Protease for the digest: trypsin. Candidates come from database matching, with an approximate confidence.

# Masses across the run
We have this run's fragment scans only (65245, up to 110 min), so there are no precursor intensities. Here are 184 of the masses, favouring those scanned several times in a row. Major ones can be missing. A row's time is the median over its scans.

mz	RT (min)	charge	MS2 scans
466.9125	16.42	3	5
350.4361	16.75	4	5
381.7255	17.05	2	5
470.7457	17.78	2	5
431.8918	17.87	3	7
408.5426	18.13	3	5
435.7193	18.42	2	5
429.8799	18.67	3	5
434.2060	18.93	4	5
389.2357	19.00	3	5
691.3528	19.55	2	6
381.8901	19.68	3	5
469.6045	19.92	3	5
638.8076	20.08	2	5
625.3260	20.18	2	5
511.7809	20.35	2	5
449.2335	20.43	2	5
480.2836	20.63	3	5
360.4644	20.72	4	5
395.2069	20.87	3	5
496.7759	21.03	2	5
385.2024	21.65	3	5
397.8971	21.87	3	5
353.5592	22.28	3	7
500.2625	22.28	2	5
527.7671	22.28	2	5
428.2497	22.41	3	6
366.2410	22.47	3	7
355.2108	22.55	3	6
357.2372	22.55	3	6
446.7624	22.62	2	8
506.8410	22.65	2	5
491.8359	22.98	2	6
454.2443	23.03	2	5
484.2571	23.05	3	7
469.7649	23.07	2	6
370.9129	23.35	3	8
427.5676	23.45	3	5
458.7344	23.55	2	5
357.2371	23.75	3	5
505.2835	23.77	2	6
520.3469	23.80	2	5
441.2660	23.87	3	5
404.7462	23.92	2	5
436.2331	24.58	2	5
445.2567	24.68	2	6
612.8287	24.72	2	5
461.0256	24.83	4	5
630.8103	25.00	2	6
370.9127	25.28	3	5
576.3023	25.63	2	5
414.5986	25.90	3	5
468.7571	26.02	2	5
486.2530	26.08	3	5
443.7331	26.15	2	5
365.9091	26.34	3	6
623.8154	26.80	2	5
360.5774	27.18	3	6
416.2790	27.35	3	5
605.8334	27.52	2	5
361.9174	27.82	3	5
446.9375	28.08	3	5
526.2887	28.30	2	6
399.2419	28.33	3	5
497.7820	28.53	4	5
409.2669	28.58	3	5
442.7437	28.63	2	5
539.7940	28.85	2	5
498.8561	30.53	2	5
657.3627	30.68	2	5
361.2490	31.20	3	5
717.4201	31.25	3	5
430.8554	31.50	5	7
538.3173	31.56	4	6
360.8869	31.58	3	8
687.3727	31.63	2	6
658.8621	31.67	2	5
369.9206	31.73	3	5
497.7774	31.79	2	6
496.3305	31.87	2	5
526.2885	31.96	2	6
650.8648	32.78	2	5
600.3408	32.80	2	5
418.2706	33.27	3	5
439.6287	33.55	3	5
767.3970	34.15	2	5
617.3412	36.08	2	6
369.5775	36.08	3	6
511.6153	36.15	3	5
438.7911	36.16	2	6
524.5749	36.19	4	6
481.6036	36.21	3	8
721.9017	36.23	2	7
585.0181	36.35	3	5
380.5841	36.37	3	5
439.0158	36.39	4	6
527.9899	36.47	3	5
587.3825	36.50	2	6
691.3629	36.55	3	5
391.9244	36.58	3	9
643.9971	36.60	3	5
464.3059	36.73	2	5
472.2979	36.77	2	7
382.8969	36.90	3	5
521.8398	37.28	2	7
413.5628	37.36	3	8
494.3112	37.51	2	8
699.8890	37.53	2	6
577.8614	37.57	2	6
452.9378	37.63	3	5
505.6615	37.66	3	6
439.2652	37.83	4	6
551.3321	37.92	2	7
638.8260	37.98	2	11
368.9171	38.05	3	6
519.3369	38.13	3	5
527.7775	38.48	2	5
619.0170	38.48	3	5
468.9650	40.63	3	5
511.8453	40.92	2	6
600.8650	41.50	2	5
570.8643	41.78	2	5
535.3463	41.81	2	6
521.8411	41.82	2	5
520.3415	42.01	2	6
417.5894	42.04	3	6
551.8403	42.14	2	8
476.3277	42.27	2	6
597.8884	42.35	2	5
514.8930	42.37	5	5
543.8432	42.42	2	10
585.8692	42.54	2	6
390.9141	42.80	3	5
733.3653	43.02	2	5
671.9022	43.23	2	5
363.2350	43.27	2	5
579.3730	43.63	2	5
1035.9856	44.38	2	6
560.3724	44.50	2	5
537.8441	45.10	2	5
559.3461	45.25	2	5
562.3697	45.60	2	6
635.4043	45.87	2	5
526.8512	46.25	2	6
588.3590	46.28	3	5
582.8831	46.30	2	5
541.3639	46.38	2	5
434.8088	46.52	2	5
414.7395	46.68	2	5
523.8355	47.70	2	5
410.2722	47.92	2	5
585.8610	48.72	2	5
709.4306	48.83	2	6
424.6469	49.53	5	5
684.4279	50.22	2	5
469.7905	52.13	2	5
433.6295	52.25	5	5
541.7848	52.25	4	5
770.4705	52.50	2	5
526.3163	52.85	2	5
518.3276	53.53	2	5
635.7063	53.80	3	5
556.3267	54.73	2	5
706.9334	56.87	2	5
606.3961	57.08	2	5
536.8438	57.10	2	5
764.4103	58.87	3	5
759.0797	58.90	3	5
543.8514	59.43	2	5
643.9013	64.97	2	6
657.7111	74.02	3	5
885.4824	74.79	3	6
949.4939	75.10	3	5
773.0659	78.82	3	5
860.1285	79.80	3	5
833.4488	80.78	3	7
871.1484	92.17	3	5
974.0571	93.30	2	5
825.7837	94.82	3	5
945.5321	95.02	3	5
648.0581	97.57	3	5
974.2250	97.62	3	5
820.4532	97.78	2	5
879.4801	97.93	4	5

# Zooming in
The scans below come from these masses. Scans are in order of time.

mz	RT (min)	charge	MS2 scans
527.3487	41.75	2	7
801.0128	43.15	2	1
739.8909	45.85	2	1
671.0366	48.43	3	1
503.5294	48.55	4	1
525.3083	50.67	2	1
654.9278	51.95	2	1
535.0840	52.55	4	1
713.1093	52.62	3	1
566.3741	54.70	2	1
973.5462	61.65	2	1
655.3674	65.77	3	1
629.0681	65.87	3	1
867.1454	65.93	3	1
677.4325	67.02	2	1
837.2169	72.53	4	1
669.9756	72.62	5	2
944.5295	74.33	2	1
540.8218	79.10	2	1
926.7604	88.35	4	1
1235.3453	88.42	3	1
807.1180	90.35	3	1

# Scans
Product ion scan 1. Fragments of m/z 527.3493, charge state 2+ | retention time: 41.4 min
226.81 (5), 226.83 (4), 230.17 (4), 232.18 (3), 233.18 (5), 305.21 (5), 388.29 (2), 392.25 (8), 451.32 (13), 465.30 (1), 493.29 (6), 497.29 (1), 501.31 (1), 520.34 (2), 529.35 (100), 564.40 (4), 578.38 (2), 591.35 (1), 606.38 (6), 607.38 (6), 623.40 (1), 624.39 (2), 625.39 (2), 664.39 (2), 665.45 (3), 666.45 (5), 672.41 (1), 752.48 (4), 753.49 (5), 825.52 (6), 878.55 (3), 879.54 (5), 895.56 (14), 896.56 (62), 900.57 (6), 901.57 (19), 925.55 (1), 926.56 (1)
Peak annotations: no ion series assigned
Peptide matches: unassigned

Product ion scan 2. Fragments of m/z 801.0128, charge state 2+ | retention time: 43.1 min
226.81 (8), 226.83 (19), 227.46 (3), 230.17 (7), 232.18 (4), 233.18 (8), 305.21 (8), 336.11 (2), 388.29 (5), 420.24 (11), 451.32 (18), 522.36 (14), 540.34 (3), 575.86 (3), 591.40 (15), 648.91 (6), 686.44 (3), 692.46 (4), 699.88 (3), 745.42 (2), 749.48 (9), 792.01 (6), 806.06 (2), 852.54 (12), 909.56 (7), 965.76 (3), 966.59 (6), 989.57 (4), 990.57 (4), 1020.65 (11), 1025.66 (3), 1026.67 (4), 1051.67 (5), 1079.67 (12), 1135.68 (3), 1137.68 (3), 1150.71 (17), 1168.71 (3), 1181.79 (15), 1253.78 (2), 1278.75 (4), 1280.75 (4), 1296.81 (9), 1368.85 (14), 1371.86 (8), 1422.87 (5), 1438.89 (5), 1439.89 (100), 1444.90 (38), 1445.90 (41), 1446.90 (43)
Peak annotations: 305.21 is intact tag | 420.24 is b1 | 451.32 is y1 | 522.36 is y2 | 540.34 is b5 2+ | 575.86 is b6 2+ | 591.40 is y6 2+ | 692.46 is y4 | 749.48 is y5 | 792.01 is prec-H2O 2+ | 852.54 is b2 | 909.56 is b3 | 966.59 is b4 | 1051.67 is a5 | 1079.67 is b5 | 1150.71 is b6 | 1181.79 is y6
Peptide matches:
1. (tmtpro)-DK(tmtpro)GGIAK(tmtpro) - very strong

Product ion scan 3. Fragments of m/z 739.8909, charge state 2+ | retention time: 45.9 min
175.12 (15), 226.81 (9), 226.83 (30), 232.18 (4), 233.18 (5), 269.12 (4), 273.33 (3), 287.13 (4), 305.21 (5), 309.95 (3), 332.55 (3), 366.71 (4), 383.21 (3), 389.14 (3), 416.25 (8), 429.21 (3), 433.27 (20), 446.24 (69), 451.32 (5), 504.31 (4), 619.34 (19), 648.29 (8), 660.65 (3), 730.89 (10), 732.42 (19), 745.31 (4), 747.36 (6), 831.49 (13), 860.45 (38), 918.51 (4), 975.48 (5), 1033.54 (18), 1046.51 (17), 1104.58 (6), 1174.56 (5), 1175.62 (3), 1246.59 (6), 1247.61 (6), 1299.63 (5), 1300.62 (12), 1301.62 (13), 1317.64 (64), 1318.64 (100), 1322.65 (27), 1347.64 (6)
Peak annotations: 175.12 is y1 | 287.13 is y2-NH3 | 305.21 is intact tag | 429.21 is y4-NH3 | 433.27 is b1 | 446.24 is y4 | 504.31 is b2 | 619.34 is b3 | 648.29 is y6 | 730.89 is prec-H2O 2+ | 732.42 is b4 | 747.36 is y7 | 831.49 is b5 | 860.45 is y8 | 918.51 is b6 | 975.48 is y9 | 1033.54 is b7 | 1046.51 is y10 | 1104.58 is b8 | 1175.62 is b9
Peptide matches:
1. (tmtpro)-QADLVSDAAER - very strong

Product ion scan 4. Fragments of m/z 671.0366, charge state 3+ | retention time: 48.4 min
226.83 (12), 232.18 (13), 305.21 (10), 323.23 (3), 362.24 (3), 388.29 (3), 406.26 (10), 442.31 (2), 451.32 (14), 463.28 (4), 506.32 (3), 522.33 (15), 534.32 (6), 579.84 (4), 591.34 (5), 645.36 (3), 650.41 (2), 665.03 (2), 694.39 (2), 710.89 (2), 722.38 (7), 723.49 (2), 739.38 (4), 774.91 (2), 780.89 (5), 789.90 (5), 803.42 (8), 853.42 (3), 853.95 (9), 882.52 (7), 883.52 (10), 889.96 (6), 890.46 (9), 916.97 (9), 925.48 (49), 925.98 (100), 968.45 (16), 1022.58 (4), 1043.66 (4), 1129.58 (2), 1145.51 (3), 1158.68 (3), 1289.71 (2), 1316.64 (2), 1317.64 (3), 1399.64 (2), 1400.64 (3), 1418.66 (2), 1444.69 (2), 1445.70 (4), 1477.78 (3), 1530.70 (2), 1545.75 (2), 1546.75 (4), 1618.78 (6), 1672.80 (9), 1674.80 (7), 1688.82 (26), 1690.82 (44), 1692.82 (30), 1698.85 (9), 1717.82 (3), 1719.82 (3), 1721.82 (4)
Peak annotations: 305.21 is intact tag | 406.26 is b1 | 442.31 is y2 2+ | 451.32 is y1 | 463.28 is b2 | 506.32 is a3 | 522.33 is y3 2+ | 534.32 is b3 | 579.84 is y4 2+ | 591.34 is b4 | 645.36 is y5 2+ | 665.03 is prec-H2O 3+ | 694.39 is a5 | 710.89 is y6 2+ | 722.38 is b5 | 774.91 is y8 2+ | 780.89 is b9 2+ | 803.42 is y9 2+ | 853.42 is b6 | 968.45 is b7 | 1043.66 is y3 | 1158.68 is y4 | 1289.71 is y5 | 1477.78 is y7
Peptide matches:
1. (tmtpro)-TGAGMMDC(cam)K(tmtpro)K(tmtpro) - very strong

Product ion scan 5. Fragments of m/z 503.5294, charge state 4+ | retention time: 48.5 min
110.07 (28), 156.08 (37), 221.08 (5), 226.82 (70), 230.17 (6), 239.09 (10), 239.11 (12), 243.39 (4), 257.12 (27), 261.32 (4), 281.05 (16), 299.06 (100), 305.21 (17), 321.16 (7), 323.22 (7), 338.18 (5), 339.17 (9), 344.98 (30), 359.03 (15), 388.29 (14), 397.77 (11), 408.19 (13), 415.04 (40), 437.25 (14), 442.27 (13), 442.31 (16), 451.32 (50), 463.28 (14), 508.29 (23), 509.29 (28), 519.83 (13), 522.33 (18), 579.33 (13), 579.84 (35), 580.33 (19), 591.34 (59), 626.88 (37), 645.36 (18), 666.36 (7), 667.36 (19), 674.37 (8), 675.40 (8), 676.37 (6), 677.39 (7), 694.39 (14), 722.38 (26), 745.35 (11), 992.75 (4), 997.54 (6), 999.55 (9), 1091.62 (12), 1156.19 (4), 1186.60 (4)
The same neutral mass as scan 4, in a different charge state and at about the same time. Recurring here: scan 4's b2, b4, b5, y1, y2 2+, y3 2+, y4 2+ and y5 2+.
Peak annotations: 305.21 is intact tag | 442.31 is y2 2+ | 451.32 is y1 | 463.28 is b2 | 522.33 is y3 2+ | 579.84 is y4 2+ | 591.34 is b4 | 645.36 is y5 2+ | 694.39 is a5 | 722.38 is b5
Peptide matches:
1. (tmtpro)-TGAGMMDC(cam)K(tmtpro)K(tmtpro) - very strong

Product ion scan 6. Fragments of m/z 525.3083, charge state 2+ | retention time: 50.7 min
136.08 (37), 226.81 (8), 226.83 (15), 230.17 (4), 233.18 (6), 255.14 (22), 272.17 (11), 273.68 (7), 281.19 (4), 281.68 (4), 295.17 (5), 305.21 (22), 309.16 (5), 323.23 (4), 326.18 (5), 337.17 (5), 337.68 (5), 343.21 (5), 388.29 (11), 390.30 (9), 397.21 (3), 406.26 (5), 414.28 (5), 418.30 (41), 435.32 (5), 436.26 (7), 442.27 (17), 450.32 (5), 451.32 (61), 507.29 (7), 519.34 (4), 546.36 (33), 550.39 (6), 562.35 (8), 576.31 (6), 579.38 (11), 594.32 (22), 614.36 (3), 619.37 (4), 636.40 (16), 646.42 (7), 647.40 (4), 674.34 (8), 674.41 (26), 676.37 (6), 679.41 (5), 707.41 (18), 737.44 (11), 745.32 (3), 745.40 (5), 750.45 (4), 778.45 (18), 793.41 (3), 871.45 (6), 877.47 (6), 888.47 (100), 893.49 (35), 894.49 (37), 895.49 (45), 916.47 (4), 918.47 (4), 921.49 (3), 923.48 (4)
Peak annotations: 255.14 is y2-NH3 | 272.17 is y2 | 305.21 is intact tag | 326.18 is y3-NH3 | 343.21 is y3 | 436.26 is b1 | 507.29 is b2 | 576.31 is b3-H2O | 594.32 is b3 | 614.36 is y6 | 679.41 is a4 | 707.41 is b4 | 750.45 is a5 | 778.45 is b5
Peptide matches:
1. (tmtpro)-MASLAPR - very strong

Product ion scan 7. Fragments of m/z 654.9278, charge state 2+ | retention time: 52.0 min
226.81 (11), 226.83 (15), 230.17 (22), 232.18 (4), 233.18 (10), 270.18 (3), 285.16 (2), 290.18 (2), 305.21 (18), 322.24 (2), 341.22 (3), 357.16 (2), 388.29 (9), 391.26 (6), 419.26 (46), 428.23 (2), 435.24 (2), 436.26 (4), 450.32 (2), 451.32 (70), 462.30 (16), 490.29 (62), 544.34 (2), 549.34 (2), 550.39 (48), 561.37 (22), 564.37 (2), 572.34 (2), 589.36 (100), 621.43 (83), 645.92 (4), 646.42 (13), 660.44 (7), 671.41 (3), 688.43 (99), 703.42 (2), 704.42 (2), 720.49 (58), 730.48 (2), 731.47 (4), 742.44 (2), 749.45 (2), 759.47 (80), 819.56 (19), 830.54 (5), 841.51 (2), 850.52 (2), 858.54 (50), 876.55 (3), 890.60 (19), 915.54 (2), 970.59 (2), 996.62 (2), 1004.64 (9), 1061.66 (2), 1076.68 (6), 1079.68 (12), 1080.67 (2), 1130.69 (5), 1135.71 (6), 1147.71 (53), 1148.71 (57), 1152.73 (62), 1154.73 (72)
Peak annotations: 270.18 is int AVV | 305.21 is intact tag | 341.22 is int AVVA | 391.26 is a1 | 419.26 is b1 | 451.32 is y1 | 462.30 is a2 | 490.29 is b2 | 550.39 is y2 | 561.37 is a3 | 572.34 is b3-NH3 | 589.36 is b3 | 621.43 is y3 | 645.92 is prec-H2O 2+ | 646.42 is prec-NH3 2+ | 660.44 is a4 | 671.41 is b4-NH3 | 688.43 is b4 | 720.49 is y4 | 731.47 is a5 | 742.44 is b5-NH3 | 759.47 is b5 | 819.56 is y5 | 830.54 is a6 | 841.51 is b6-NH3 | 858.54 is b6 | 890.60 is y6
Peptide matches:
1. (tmtpro)-NAVVAVK(tmtpro) - very strong

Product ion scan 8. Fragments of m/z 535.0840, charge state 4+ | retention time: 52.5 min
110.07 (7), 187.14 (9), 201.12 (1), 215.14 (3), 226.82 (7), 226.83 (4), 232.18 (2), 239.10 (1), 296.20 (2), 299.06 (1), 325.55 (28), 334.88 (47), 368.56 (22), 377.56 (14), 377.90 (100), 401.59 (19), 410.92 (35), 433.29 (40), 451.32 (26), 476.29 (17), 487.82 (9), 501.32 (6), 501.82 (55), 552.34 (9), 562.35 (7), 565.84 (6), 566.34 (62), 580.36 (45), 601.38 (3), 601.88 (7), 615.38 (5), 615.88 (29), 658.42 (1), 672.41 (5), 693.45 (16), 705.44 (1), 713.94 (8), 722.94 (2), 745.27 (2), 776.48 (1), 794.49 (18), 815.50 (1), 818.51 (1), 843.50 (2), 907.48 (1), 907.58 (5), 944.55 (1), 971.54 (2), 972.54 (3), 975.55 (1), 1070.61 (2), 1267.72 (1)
Peak annotations: 110.07 is immonium H | 187.14 is int IT-CO | 215.14 is int IT | 334.88 is b4 3+ | 377.90 is b5 3+ | 410.92 is b6 3+ | 433.29 is b3 2+ | 451.32 is y1 | 501.82 is b4 2+ | 562.35 is y2-H2O | 566.34 is b5 2+ | 580.36 is y2 | 615.88 is b6 2+ | 672.41 is b7 2+ | 693.45 is y3 | 713.94 is b8-H2O 2+ | 722.94 is b8 2+ | 776.48 is y4-H2O | 794.49 is y4 | 907.58 is y5
Peptide matches:
1. (tmtpro)-K(tmtpro)AGHEVITIEK(tmtpro) - very strong

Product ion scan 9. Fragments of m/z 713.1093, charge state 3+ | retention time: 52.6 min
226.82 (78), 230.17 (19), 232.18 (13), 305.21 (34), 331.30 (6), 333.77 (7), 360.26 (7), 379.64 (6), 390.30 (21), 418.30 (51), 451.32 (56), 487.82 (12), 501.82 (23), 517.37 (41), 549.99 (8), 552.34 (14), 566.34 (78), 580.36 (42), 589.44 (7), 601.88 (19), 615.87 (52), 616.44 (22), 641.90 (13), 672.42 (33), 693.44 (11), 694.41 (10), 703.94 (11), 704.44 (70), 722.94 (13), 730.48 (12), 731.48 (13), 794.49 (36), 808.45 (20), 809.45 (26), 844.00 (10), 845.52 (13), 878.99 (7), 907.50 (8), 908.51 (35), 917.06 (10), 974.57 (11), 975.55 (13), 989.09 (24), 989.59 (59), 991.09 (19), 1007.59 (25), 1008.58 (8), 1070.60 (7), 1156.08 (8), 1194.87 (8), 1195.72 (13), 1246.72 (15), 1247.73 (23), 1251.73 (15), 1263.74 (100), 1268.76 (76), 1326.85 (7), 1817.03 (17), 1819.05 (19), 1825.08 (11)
Same neutral mass as scan 8, at another charge and at about the same time. The peaks in common include that scan's b5 2+, b6 2+, b7 2+, b8 2+, y1, y2, y3 and y4.
Peak annotations: 305.21 is intact tag | 451.32 is y1 | 501.82 is b4 2+ | 566.34 is b5 2+ | 580.36 is y2 | 615.87 is b6 2+ | 672.42 is b7 2+ | 693.44 is y3 | 722.94 is b8 2+ | 794.49 is y4 | 844.00 is b10 2+
Peptide matches:
1. (tmtpro)-K(tmtpro)AGHEVITIEK(tmtpro) - very strong
Likely interfering peptide: (tmtpro)-LVVNNEK(tmtpro) (2+, m/z 712.44): 517.37 is b2 | 616.44 is b3 | 694.41 is y3 | 730.48 is b4 | 808.45 is y4

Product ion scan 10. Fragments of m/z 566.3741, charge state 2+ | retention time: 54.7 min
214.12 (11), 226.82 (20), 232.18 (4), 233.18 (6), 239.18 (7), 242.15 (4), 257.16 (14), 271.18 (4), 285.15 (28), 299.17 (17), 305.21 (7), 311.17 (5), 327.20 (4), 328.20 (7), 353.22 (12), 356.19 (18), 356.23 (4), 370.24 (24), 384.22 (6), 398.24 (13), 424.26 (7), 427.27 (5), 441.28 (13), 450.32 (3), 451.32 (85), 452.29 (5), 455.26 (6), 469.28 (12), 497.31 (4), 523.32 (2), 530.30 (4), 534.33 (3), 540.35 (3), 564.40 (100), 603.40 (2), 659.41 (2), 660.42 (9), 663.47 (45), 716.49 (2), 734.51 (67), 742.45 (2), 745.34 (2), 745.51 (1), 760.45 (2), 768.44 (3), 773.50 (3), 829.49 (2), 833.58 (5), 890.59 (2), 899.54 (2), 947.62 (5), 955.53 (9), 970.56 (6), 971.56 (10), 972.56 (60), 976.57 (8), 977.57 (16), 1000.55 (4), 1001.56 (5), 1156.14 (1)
Peak annotations: 214.12 is int GGV | 242.15 is b3 | 271.18 is a4 | 285.15 is int AGGV | 299.17 is b4 | 305.21 is intact tag | 327.20 is int GVAV | 370.24 is a5 | 398.24 is b5 | 441.28 is a6 | 451.32 is y1 | 469.28 is b6 | 564.40 is y2 | 663.47 is y3 | 716.49 is y4-H2O | 734.51 is y4 | 833.58 is y5 | 890.59 is y6 | 947.62 is y7
Peptide matches:
1. LAGGVAVIK(tmtpro) - very strong

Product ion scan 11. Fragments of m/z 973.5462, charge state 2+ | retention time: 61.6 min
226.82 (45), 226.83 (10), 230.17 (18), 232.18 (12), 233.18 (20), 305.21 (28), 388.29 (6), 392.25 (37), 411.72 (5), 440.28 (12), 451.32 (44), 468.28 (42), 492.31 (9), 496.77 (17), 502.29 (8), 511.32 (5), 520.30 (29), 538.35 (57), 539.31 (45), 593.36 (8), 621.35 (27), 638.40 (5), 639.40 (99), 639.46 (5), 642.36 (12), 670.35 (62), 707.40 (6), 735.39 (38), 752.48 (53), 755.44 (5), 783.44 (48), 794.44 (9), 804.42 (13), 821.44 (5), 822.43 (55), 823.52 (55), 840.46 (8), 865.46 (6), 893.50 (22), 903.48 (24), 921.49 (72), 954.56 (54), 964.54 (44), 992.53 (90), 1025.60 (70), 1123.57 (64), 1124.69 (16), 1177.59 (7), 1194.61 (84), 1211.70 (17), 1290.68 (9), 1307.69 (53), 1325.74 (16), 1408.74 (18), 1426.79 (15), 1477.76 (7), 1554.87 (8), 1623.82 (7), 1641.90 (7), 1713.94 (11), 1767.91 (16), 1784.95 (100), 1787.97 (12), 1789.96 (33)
Peak annotations: 305.21 is intact tag | 392.25 is b1 | 451.32 is y1 | 492.31 is a2 | 502.29 is b2-H2O | 520.30 is b2 | 538.35 is y2 | 593.36 is a3 | 621.35 is b3 | 639.40 is y3 | 707.40 is a4 | 735.39 is b4 | 752.48 is y4 | 794.44 is a5 | 804.42 is b5-H2O | 822.43 is b5 | 823.52 is y5 | 893.50 is a6 | 903.48 is b6-H2O | 921.49 is b6 | 954.56 is y6 | 964.54 is prec-H2O 2+ | 992.53 is b7 | 1025.60 is y7 | 1123.57 is b8 | 1177.59 is b9-NH3 | 1194.61 is b9 | 1211.70 is y9 | 1290.68 is b10-NH3 | 1307.69 is b10 | 1325.74 is y10 | 1408.74 is b11 | 1426.79 is y11 | 1477.76 is b12-H2O
Peptide matches:
1. (tmtpro)-SQTNSVAMAITSK(tmtpro) - very strong

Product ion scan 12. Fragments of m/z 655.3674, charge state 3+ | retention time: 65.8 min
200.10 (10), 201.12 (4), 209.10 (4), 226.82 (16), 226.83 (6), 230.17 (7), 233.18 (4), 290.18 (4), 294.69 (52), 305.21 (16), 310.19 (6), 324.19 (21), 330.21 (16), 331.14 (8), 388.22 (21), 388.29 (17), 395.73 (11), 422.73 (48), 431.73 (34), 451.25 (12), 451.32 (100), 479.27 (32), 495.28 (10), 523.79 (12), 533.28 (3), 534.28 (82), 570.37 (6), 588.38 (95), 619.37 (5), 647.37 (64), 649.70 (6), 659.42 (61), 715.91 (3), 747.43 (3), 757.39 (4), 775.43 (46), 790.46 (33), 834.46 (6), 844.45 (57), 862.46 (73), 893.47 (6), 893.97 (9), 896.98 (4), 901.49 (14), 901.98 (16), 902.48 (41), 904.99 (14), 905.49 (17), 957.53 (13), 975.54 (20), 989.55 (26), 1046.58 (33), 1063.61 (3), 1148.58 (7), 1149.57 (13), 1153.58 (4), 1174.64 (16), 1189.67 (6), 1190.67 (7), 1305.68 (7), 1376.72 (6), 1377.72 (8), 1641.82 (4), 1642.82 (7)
Peak annotations: 200.10 is int AQ | 201.12 is int SI | 209.10 is int AH | 294.69 is y2 2+ | 305.21 is intact tag | 330.21 is y3 2+ | 331.14 is int AQM | 395.73 is y4 2+ | 451.25 is y5-NH3 2+ | 451.32 is y1 | 495.28 is y6 2+ | 534.28 is b2 | 570.37 is y2-H2O | 588.38 is y2 | 619.37 is a3 | 647.37 is b3 | 649.70 is prec-NH3 3+ | 659.42 is y3 | 715.91 is y10 2+ | 747.43 is a4 | 757.39 is b11 2+ | 775.43 is b4 | 790.46 is y4 | 834.46 is a5 | 844.45 is b5-H2O | 862.46 is b5 | 901.49 is y5-NH3 | 957.53 is b6-H2O | 975.54 is b6 | 989.55 is y6 | 1046.58 is b7 | 1174.64 is b8 | 1189.67 is y8 | 1190.67 is y8 iso1 | 1305.68 is b9 | 1376.72 is b10 | 1377.72 is b10 iso1
Peptide matches:
1. (tmtpro)-NDLQSIAQMAHK(tmtpro) - very strong

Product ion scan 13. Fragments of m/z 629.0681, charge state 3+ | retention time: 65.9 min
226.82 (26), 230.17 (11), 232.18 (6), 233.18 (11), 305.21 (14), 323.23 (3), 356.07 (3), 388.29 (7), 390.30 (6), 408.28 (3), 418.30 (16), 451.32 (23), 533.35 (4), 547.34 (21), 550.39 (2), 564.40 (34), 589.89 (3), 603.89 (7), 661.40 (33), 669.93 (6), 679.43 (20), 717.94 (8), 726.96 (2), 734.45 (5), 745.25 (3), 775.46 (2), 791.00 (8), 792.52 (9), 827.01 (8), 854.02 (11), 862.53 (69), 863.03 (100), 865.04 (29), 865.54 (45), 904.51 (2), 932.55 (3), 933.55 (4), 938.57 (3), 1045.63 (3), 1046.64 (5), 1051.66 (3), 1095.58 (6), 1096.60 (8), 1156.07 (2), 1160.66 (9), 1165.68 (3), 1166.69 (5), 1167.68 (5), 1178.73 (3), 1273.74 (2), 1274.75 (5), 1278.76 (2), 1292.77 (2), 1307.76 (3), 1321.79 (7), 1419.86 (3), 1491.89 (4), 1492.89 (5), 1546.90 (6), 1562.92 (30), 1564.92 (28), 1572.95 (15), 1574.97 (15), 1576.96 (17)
Peak annotations: 305.21 is intact tag | 390.30 is a1 | 418.30 is b1 | 451.32 is y1 | 547.34 is b2 | 564.40 is y2 | 603.89 is b5 2+ | 661.40 is b6 2+ | 669.93 is y6 2+ | 679.43 is y3 | 717.94 is b7 2+ | 734.45 is y7 2+ | 775.46 is int NK(tmtpro)ID | 792.52 is y4 | 1321.79 is b6
Peptide matches:
1. (tmtpro)-LENK(tmtpro)IDLK(tmtpro) - very strong

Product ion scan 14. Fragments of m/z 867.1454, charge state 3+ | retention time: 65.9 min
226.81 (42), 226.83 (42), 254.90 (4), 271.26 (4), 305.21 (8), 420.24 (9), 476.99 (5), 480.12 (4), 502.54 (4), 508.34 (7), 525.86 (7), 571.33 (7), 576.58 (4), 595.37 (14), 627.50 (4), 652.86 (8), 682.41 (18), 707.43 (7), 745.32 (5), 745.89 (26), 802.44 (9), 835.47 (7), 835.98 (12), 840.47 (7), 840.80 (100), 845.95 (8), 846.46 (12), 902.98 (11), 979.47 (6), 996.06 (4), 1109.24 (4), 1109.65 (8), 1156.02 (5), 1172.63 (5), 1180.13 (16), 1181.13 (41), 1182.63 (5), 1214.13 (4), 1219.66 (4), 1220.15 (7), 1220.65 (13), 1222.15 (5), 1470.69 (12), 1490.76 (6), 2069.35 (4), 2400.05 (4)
Peak annotations: 305.21 is intact tag | 420.24 is b1 | 508.34 is y2 | 571.33 is b5 2+ | 595.37 is y3 | 652.86 is b6 2+ | 682.41 is y4 | 745.89 is b8 2+ | 802.44 is b9 2+ | 845.95 is b10 2+ | 846.46 is b10 2+ iso1 | 902.98 is b11 2+ | 1109.65 is y8
Peptide matches:
1. (tmtpro)-DMK(tmtpro)GTYADLSNISSGK(tmtpro) - very strong

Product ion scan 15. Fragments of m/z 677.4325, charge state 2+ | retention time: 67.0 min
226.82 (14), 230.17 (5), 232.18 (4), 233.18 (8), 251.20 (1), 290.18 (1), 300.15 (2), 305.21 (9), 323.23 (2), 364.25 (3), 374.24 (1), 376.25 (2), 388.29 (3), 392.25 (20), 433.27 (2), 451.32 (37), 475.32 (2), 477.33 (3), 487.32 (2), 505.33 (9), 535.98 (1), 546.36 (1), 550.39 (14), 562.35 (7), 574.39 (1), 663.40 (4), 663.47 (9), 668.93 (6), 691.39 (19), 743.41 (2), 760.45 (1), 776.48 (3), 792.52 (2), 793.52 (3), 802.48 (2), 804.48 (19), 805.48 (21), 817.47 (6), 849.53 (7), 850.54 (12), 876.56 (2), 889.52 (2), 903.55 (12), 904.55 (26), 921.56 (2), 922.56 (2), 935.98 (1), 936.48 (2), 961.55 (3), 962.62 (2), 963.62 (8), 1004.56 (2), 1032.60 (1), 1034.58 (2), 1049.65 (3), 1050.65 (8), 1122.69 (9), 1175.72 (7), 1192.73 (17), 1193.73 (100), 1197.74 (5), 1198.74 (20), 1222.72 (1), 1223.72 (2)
Peak annotations: 300.15 is int LGE | 305.21 is intact tag | 364.25 is a1 | 392.25 is b1 | 451.32 is y1 | 477.33 is a2 | 487.32 is b2-H2O | 505.33 is b2 | 550.39 is y2 | 562.35 is b3 | 663.40 is a4 | 663.47 is y3 | 691.39 is b4 | 776.48 is a5 | 792.52 is y4 | 804.48 is b5 | 849.53 is y5 | 903.55 is b6 | 962.62 is y6
Peptide matches:
1. (tmtpro)-SLGELVK(tmtpro) - very strong

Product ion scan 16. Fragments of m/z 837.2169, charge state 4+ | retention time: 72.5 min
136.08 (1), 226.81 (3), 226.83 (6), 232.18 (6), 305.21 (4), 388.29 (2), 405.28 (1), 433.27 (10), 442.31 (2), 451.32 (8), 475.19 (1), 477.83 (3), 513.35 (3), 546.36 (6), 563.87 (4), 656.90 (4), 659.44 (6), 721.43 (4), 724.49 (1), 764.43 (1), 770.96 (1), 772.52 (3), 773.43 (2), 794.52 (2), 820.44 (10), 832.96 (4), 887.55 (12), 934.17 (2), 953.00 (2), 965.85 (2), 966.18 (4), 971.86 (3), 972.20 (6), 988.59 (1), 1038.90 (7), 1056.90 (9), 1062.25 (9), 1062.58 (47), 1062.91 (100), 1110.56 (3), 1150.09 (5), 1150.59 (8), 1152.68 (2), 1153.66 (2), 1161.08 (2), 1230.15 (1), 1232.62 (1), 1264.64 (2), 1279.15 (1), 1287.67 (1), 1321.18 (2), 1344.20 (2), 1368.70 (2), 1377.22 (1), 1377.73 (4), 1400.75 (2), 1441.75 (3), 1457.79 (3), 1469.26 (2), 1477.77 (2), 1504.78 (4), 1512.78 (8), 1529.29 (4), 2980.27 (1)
Peak annotations: 136.08 is immonium Y | 305.21 is intact tag | 405.28 is a1 | 433.27 is b1 | 442.31 is y2 2+ | 451.32 is y1 | 477.83 is y3 2+ | 513.35 is y4 2+ | 546.36 is b2 | 563.87 is y5 2+ | 656.90 is y7 2+ | 659.44 is b3 | 721.43 is y8 2+ | 764.43 is b10 2+ | 770.96 is y9 2+ | 772.52 is b4 | 820.44 is y16 3+ | 832.96 is prec-NH3 4+ | 887.55 is b5 | 934.17 is y19 3+ | 953.00 is b13 2+ | 965.85 is b20 3+ | 966.18 is b20 3+ iso1 | 971.86 is y20 3+ | 972.20 is y20 3+ iso1 | 988.59 is b6 | 1110.56 is b16 2+ | 1161.08 is b17 2+ | 1230.15 is y16 2+ | 1279.15 is y17-NH3 2+ | 1287.67 is y17 2+ | 1344.20 is y18 2+ | 1400.75 is y19 2+
Peptide matches:
1. (tmtpro)-QILLDTYYGRDYVEGETAAK(tmtpro)K(tmtpro) - very strong

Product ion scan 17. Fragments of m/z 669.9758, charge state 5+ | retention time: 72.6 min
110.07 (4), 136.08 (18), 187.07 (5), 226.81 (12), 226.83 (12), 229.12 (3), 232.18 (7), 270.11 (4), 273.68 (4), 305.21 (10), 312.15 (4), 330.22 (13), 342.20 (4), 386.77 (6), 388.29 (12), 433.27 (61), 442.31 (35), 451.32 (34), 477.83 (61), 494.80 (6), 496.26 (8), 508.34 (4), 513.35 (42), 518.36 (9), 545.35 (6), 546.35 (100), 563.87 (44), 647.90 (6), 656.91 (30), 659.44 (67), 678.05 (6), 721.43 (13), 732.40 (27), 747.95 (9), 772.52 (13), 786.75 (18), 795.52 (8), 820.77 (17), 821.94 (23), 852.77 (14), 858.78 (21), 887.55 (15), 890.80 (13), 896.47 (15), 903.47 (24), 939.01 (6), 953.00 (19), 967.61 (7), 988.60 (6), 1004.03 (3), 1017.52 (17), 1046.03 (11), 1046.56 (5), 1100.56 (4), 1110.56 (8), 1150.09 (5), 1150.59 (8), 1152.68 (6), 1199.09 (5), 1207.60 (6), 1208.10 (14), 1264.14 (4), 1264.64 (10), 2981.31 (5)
The same neutral mass as scan 16, at another charge and at about the same time. The peaks in common include that scan's b16 2+, y1, y2 2+, y3 2+, y4 2+, y5 2+, y7 2+ and y8 2+.
Peak annotations: 136.08 is immonium Y | 187.07 is int EG | 229.12 is int LD | 305.21 is intact tag | 342.20 is int LLD | 433.27 is b1 | 442.31 is y2 2+ | 451.32 is y1 | 477.83 is y3 2+ | 513.35 is y4 2+ | 518.36 is a2 | 546.35 is b2 | 563.87 is y5 2+ | 647.90 is y7-H2O 2+ | 656.91 is y7 2+ | 659.44 is b3 | 678.05 is y13 3+ | 721.43 is y8 2+ | 732.40 is y14 3+ | 772.52 is b4 | 786.75 is y15 3+ | 821.94 is b11 2+ | 858.78 is y17 3+ | 887.55 is b5 | 896.47 is y18 3+ | 903.47 is b12 2+ | 953.00 is b13 2+ | 988.60 is b6 | 1017.52 is b14 2+ | 1046.03 is b15 2+ | 1110.56 is b16 2+
Peptide matches:
1. (tmtpro)-QILLDTYYGRDYVEGETAAK(tmtpro)K(tmtpro) - very strong

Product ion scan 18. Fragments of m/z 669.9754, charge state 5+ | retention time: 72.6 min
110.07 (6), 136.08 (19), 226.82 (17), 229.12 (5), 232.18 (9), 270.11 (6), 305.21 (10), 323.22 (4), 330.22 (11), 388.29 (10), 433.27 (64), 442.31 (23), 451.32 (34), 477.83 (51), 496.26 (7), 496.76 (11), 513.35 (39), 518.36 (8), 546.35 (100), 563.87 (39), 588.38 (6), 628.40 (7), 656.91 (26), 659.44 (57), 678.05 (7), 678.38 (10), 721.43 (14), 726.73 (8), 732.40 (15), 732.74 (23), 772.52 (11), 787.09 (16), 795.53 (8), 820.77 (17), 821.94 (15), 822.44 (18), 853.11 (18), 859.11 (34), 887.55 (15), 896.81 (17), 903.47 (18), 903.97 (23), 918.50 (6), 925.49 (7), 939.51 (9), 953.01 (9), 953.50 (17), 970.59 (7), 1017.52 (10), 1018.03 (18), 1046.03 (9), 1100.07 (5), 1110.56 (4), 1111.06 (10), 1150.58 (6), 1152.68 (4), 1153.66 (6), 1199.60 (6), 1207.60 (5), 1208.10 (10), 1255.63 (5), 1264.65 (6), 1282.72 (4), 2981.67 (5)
Same precursor as scan 17 and at about the same time. The peaks in common include scan 17's y2 2+, y3 2+, y4 2+, y5 2+, y7 2+, y8 2+, y13 3+ and y14 3+.
Peak annotations: 136.08 is immonium Y | 229.12 is int LD | 305.21 is intact tag | 433.27 is b1 | 442.31 is y2 2+ | 451.32 is y1 | 477.83 is y3 2+ | 513.35 is y4 2+ | 518.36 is a2 | 546.35 is b2 | 563.87 is y5 2+ | 628.40 is y6 2+ | 656.91 is y7 2+ | 659.44 is b3 | 678.05 is y13 3+ | 678.38 is y13 3+ iso1 | 721.43 is y8 2+ | 732.40 is y14 3+ | 732.74 is y14 3+ iso1 | 772.52 is b4 | 821.94 is b11 2+ | 822.44 is b11 2+ iso1 | 887.55 is b5 | 903.47 is b12 2+ | 903.97 is b12 2+ iso1 | 953.01 is b13 2+ | 953.50 is b13 2+ iso1 | 970.59 is b6-H2O | 1017.52 is b14 2+ | 1018.03 is b14 2+ iso1 | 1046.03 is b15 2+ | 1110.56 is b16 2+ | 1111.06 is b16 2+ iso1
Peptide matches:
1. (tmtpro)-QILLDTYYGRDYVEGETAAK(tmtpro)K(tmtpro) - very strong

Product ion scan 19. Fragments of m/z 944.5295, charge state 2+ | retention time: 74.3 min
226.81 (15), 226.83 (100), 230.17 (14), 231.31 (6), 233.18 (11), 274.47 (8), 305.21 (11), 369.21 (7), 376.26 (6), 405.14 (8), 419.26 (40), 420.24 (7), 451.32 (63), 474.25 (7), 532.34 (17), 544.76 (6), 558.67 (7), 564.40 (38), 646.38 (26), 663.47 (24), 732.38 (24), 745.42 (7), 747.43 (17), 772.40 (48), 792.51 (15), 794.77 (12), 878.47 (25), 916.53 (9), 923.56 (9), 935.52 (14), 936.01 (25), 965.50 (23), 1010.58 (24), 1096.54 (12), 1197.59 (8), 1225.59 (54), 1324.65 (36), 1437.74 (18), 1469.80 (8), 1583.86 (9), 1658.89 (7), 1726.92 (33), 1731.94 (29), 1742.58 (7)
Peak annotations: 305.21 is intact tag | 419.26 is b1 | 451.32 is y1 | 532.34 is b2 | 564.40 is y2 | 646.38 is b3 | 663.47 is y3 | 747.43 is b4 | 792.51 is y4 | 878.47 is b5 | 923.56 is y5 | 935.52 is prec-H2O 2+ | 936.01 is prec-NH3 2+ | 965.50 is b6 | 1010.58 is y6 | 1096.54 is b7 | 1197.59 is a8 | 1225.59 is b8 | 1324.65 is b9 | 1437.74 is b10 | 1469.80 is y10
Peptide matches:
1. (tmtpro)-NLNTMSMEVIK(tmtpro) - very strong

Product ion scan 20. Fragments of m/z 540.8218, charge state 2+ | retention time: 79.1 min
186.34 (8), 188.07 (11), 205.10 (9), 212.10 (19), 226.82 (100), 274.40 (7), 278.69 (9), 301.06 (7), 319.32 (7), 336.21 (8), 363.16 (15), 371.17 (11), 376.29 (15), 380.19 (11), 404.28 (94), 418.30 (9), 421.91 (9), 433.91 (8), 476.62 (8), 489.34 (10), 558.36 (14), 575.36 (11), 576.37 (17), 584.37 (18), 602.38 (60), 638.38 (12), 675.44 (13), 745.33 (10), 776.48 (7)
Peak annotations: no ion series assigned
Peptide matches: no confident match

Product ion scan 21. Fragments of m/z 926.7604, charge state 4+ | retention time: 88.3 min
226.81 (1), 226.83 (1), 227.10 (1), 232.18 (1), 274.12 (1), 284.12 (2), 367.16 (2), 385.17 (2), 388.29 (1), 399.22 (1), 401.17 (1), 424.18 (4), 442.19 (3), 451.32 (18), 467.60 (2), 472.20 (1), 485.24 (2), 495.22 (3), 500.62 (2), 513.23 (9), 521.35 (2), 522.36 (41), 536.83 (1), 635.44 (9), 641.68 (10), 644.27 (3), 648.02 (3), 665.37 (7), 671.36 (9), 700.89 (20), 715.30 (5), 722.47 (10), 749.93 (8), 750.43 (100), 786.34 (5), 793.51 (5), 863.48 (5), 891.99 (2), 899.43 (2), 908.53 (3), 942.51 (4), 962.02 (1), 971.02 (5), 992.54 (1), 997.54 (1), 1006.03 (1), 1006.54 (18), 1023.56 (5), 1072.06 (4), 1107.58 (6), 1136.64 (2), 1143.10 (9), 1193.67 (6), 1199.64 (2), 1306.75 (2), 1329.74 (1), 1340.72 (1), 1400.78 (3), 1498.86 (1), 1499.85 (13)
Peak annotations: 227.10 is int PE | 274.12 is int AMA | 284.12 is int PEG | 385.17 is int PEGT | 399.22 is int IGLD | 401.17 is int GLDD | 442.19 is int PEGTG | 451.32 is y1 | 513.23 is int PEGTGA | 522.36 is y2 | 536.83 is b4 2+ | 635.44 is y3 | 665.37 is b6 2+ | 700.89 is b7 2+ | 722.47 is y4 | 750.43 is b8 2+ | 793.51 is y5 | 863.48 is b10 2+ | 891.99 is b11 2+ | 908.53 is y6 | 942.51 is b12 2+ | 962.02 is b13-H2O 2+ | 971.02 is b13 2+ | 997.54 is b14-H2O 2+ | 1006.54 is b14 2+ | 1023.56 is y7 | 1072.06 is b15 2+ | 1107.58 is b16 2+ | 1136.64 is y8 | 1143.10 is b17 2+ | 1193.67 is y9 | 1199.64 is b18 2+ | 1306.75 is y10 | 1329.74 is b6 | 1400.78 is b7 | 1499.85 is b8
Peptide matches:
1. (tmtpro)-GK(tmtpro)FMQEAVPEGTGAMAAIIGLDDASIAK(tmtpro) - very strong

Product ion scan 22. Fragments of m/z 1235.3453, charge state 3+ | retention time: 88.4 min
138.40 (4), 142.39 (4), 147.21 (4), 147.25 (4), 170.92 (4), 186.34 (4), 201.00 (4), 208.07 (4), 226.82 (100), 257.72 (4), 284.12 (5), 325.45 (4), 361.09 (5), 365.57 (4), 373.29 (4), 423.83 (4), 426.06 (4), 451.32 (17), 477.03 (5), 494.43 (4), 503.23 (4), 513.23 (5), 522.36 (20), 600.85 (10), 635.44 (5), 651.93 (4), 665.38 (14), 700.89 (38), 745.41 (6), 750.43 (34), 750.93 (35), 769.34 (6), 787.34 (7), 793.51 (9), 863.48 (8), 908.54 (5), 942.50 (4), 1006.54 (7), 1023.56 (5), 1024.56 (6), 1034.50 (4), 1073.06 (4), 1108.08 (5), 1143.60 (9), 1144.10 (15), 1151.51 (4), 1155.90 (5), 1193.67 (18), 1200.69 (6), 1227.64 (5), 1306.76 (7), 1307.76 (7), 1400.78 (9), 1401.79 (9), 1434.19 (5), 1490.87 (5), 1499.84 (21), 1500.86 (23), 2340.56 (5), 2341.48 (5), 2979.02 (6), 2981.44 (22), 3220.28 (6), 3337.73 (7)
Same neutral mass as scan 21, at another charge and at about the same time. Shared peaks include that scan's y1, y2, y3, y5, y6, y7, y9 and y10.
Peak annotations: 284.12 is int PEG | 451.32 is y1 | 513.23 is int PEGTGA | 522.36 is y2 | 600.85 is b5 2+ | 635.44 is y3 | 665.38 is b6 2+ | 700.89 is b7 2+ | 750.43 is b8 2+ | 750.93 is b8 2+ iso1 | 793.51 is y5 | 863.48 is b10 2+ | 908.54 is y6 | 942.50 is b12 2+ | 1006.54 is b14 2+ | 1023.56 is y7 | 1024.56 is y7 iso1 | 1144.10 is y21-NH3 2+ | 1193.67 is y9 | 1200.69 is b5 | 1306.76 is y10 | 1307.76 is y10 iso1 | 1400.78 is b7 | 1401.79 is b7 iso1 | 1490.87 is y12 | 1499.84 is b8 | 1500.86 is b8 iso1
Peptide matches:
1. (tmtpro)-GK(tmtpro)FMQEAVPEGTGAMAAIIGLDDASIAK(tmtpro) - very strong

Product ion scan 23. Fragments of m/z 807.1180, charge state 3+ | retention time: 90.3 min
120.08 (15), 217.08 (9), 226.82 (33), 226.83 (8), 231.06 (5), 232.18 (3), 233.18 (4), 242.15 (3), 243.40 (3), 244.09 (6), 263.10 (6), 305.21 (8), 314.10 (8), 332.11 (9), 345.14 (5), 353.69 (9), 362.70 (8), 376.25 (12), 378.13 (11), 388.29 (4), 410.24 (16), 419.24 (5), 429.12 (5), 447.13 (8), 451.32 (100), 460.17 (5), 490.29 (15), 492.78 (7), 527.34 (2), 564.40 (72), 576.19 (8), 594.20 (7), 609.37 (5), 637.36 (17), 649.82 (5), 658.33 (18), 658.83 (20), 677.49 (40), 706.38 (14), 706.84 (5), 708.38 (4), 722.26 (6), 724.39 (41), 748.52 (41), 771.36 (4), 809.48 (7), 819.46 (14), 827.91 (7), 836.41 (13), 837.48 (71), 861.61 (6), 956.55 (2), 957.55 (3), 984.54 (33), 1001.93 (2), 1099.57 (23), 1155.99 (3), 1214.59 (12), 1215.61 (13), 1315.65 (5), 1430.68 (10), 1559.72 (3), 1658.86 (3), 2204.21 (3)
Peak annotations: 120.08 is immonium F | 217.08 is int DT | 231.06 is int DD | 242.15 is int QL | 244.09 is int DQ | 263.10 is int FD | 305.21 is intact tag | 314.10 is int DDT-H2O | 332.11 is int DDT | 345.14 is int TDQ | 376.25 is b1 | 378.13 is int FDD | 447.13 is int DDTD | 451.32 is y1 | 460.17 is int DTDQ | 490.29 is b2 | 564.40 is y2 | 609.37 is a3 | 637.36 is b3 | 677.49 is y3 | 706.38 is b4-H2O | 724.39 is b4 | 748.52 is y4 | 809.48 is a5 | 819.46 is b5-H2O | 837.48 is b5 | 861.61 is y5 | 956.55 is a6 | 984.54 is b6 | 1099.57 is b7 | 1214.59 is b8 | 1215.61 is b8 iso1 | 1315.65 is b9 | 1430.68 is b10
Peptide matches:
1. (tmtpro)-ANFSLFDDTDQLALLK(tmtpro) - very strong

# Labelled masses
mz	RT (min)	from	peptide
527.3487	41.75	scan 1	no label
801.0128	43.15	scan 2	(tmtpro)-DK(tmtpro)GGIAK(tmtpro)
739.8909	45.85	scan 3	(tmtpro)-QADLVSDAAER
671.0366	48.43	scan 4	(tmtpro)-TGAGMMDC(cam)K(tmtpro)K(tmtpro)
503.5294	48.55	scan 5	(tmtpro)-TGAGMMDC(cam)K(tmtpro)K(tmtpro)
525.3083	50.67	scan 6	(tmtpro)-MASLAPR
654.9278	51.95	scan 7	(tmtpro)-NAVVAVK(tmtpro)
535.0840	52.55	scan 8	(tmtpro)-K(tmtpro)AGHEVITIEK(tmtpro)
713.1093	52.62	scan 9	(tmtpro)-K(tmtpro)AGHEVITIEK(tmtpro)
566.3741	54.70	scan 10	LAGGVAVIK(tmtpro)
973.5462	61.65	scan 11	(tmtpro)-SQTNSVAMAITSK(tmtpro)
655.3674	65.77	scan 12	(tmtpro)-NDLQSIAQMAHK(tmtpro)
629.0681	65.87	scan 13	(tmtpro)-LENK(tmtpro)IDLK(tmtpro)
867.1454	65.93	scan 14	(tmtpro)-DMK(tmtpro)GTYADLSNISSGK(tmtpro)
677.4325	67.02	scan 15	(tmtpro)-SLGELVK(tmtpro)
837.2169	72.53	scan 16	(tmtpro)-QILLDTYYGRDYVEGETAAK(tmtpro)K(tmtpro)
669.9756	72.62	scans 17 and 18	(tmtpro)-QILLDTYYGRDYVEGETAAK(tmtpro)K(tmtpro)
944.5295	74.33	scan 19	(tmtpro)-NLNTMSMEVIK(tmtpro)
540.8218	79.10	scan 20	no label
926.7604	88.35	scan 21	(tmtpro)-GK(tmtpro)FMQEAVPEGTGAMAAIIGLDDASIAK(tmtpro)
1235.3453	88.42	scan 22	(tmtpro)-GK(tmtpro)FMQEAVPEGTGAMAAIIGLDDASIAK(tmtpro)
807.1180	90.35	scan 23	(tmtpro)-ANFSLFDDTDQLALLK(tmtpro)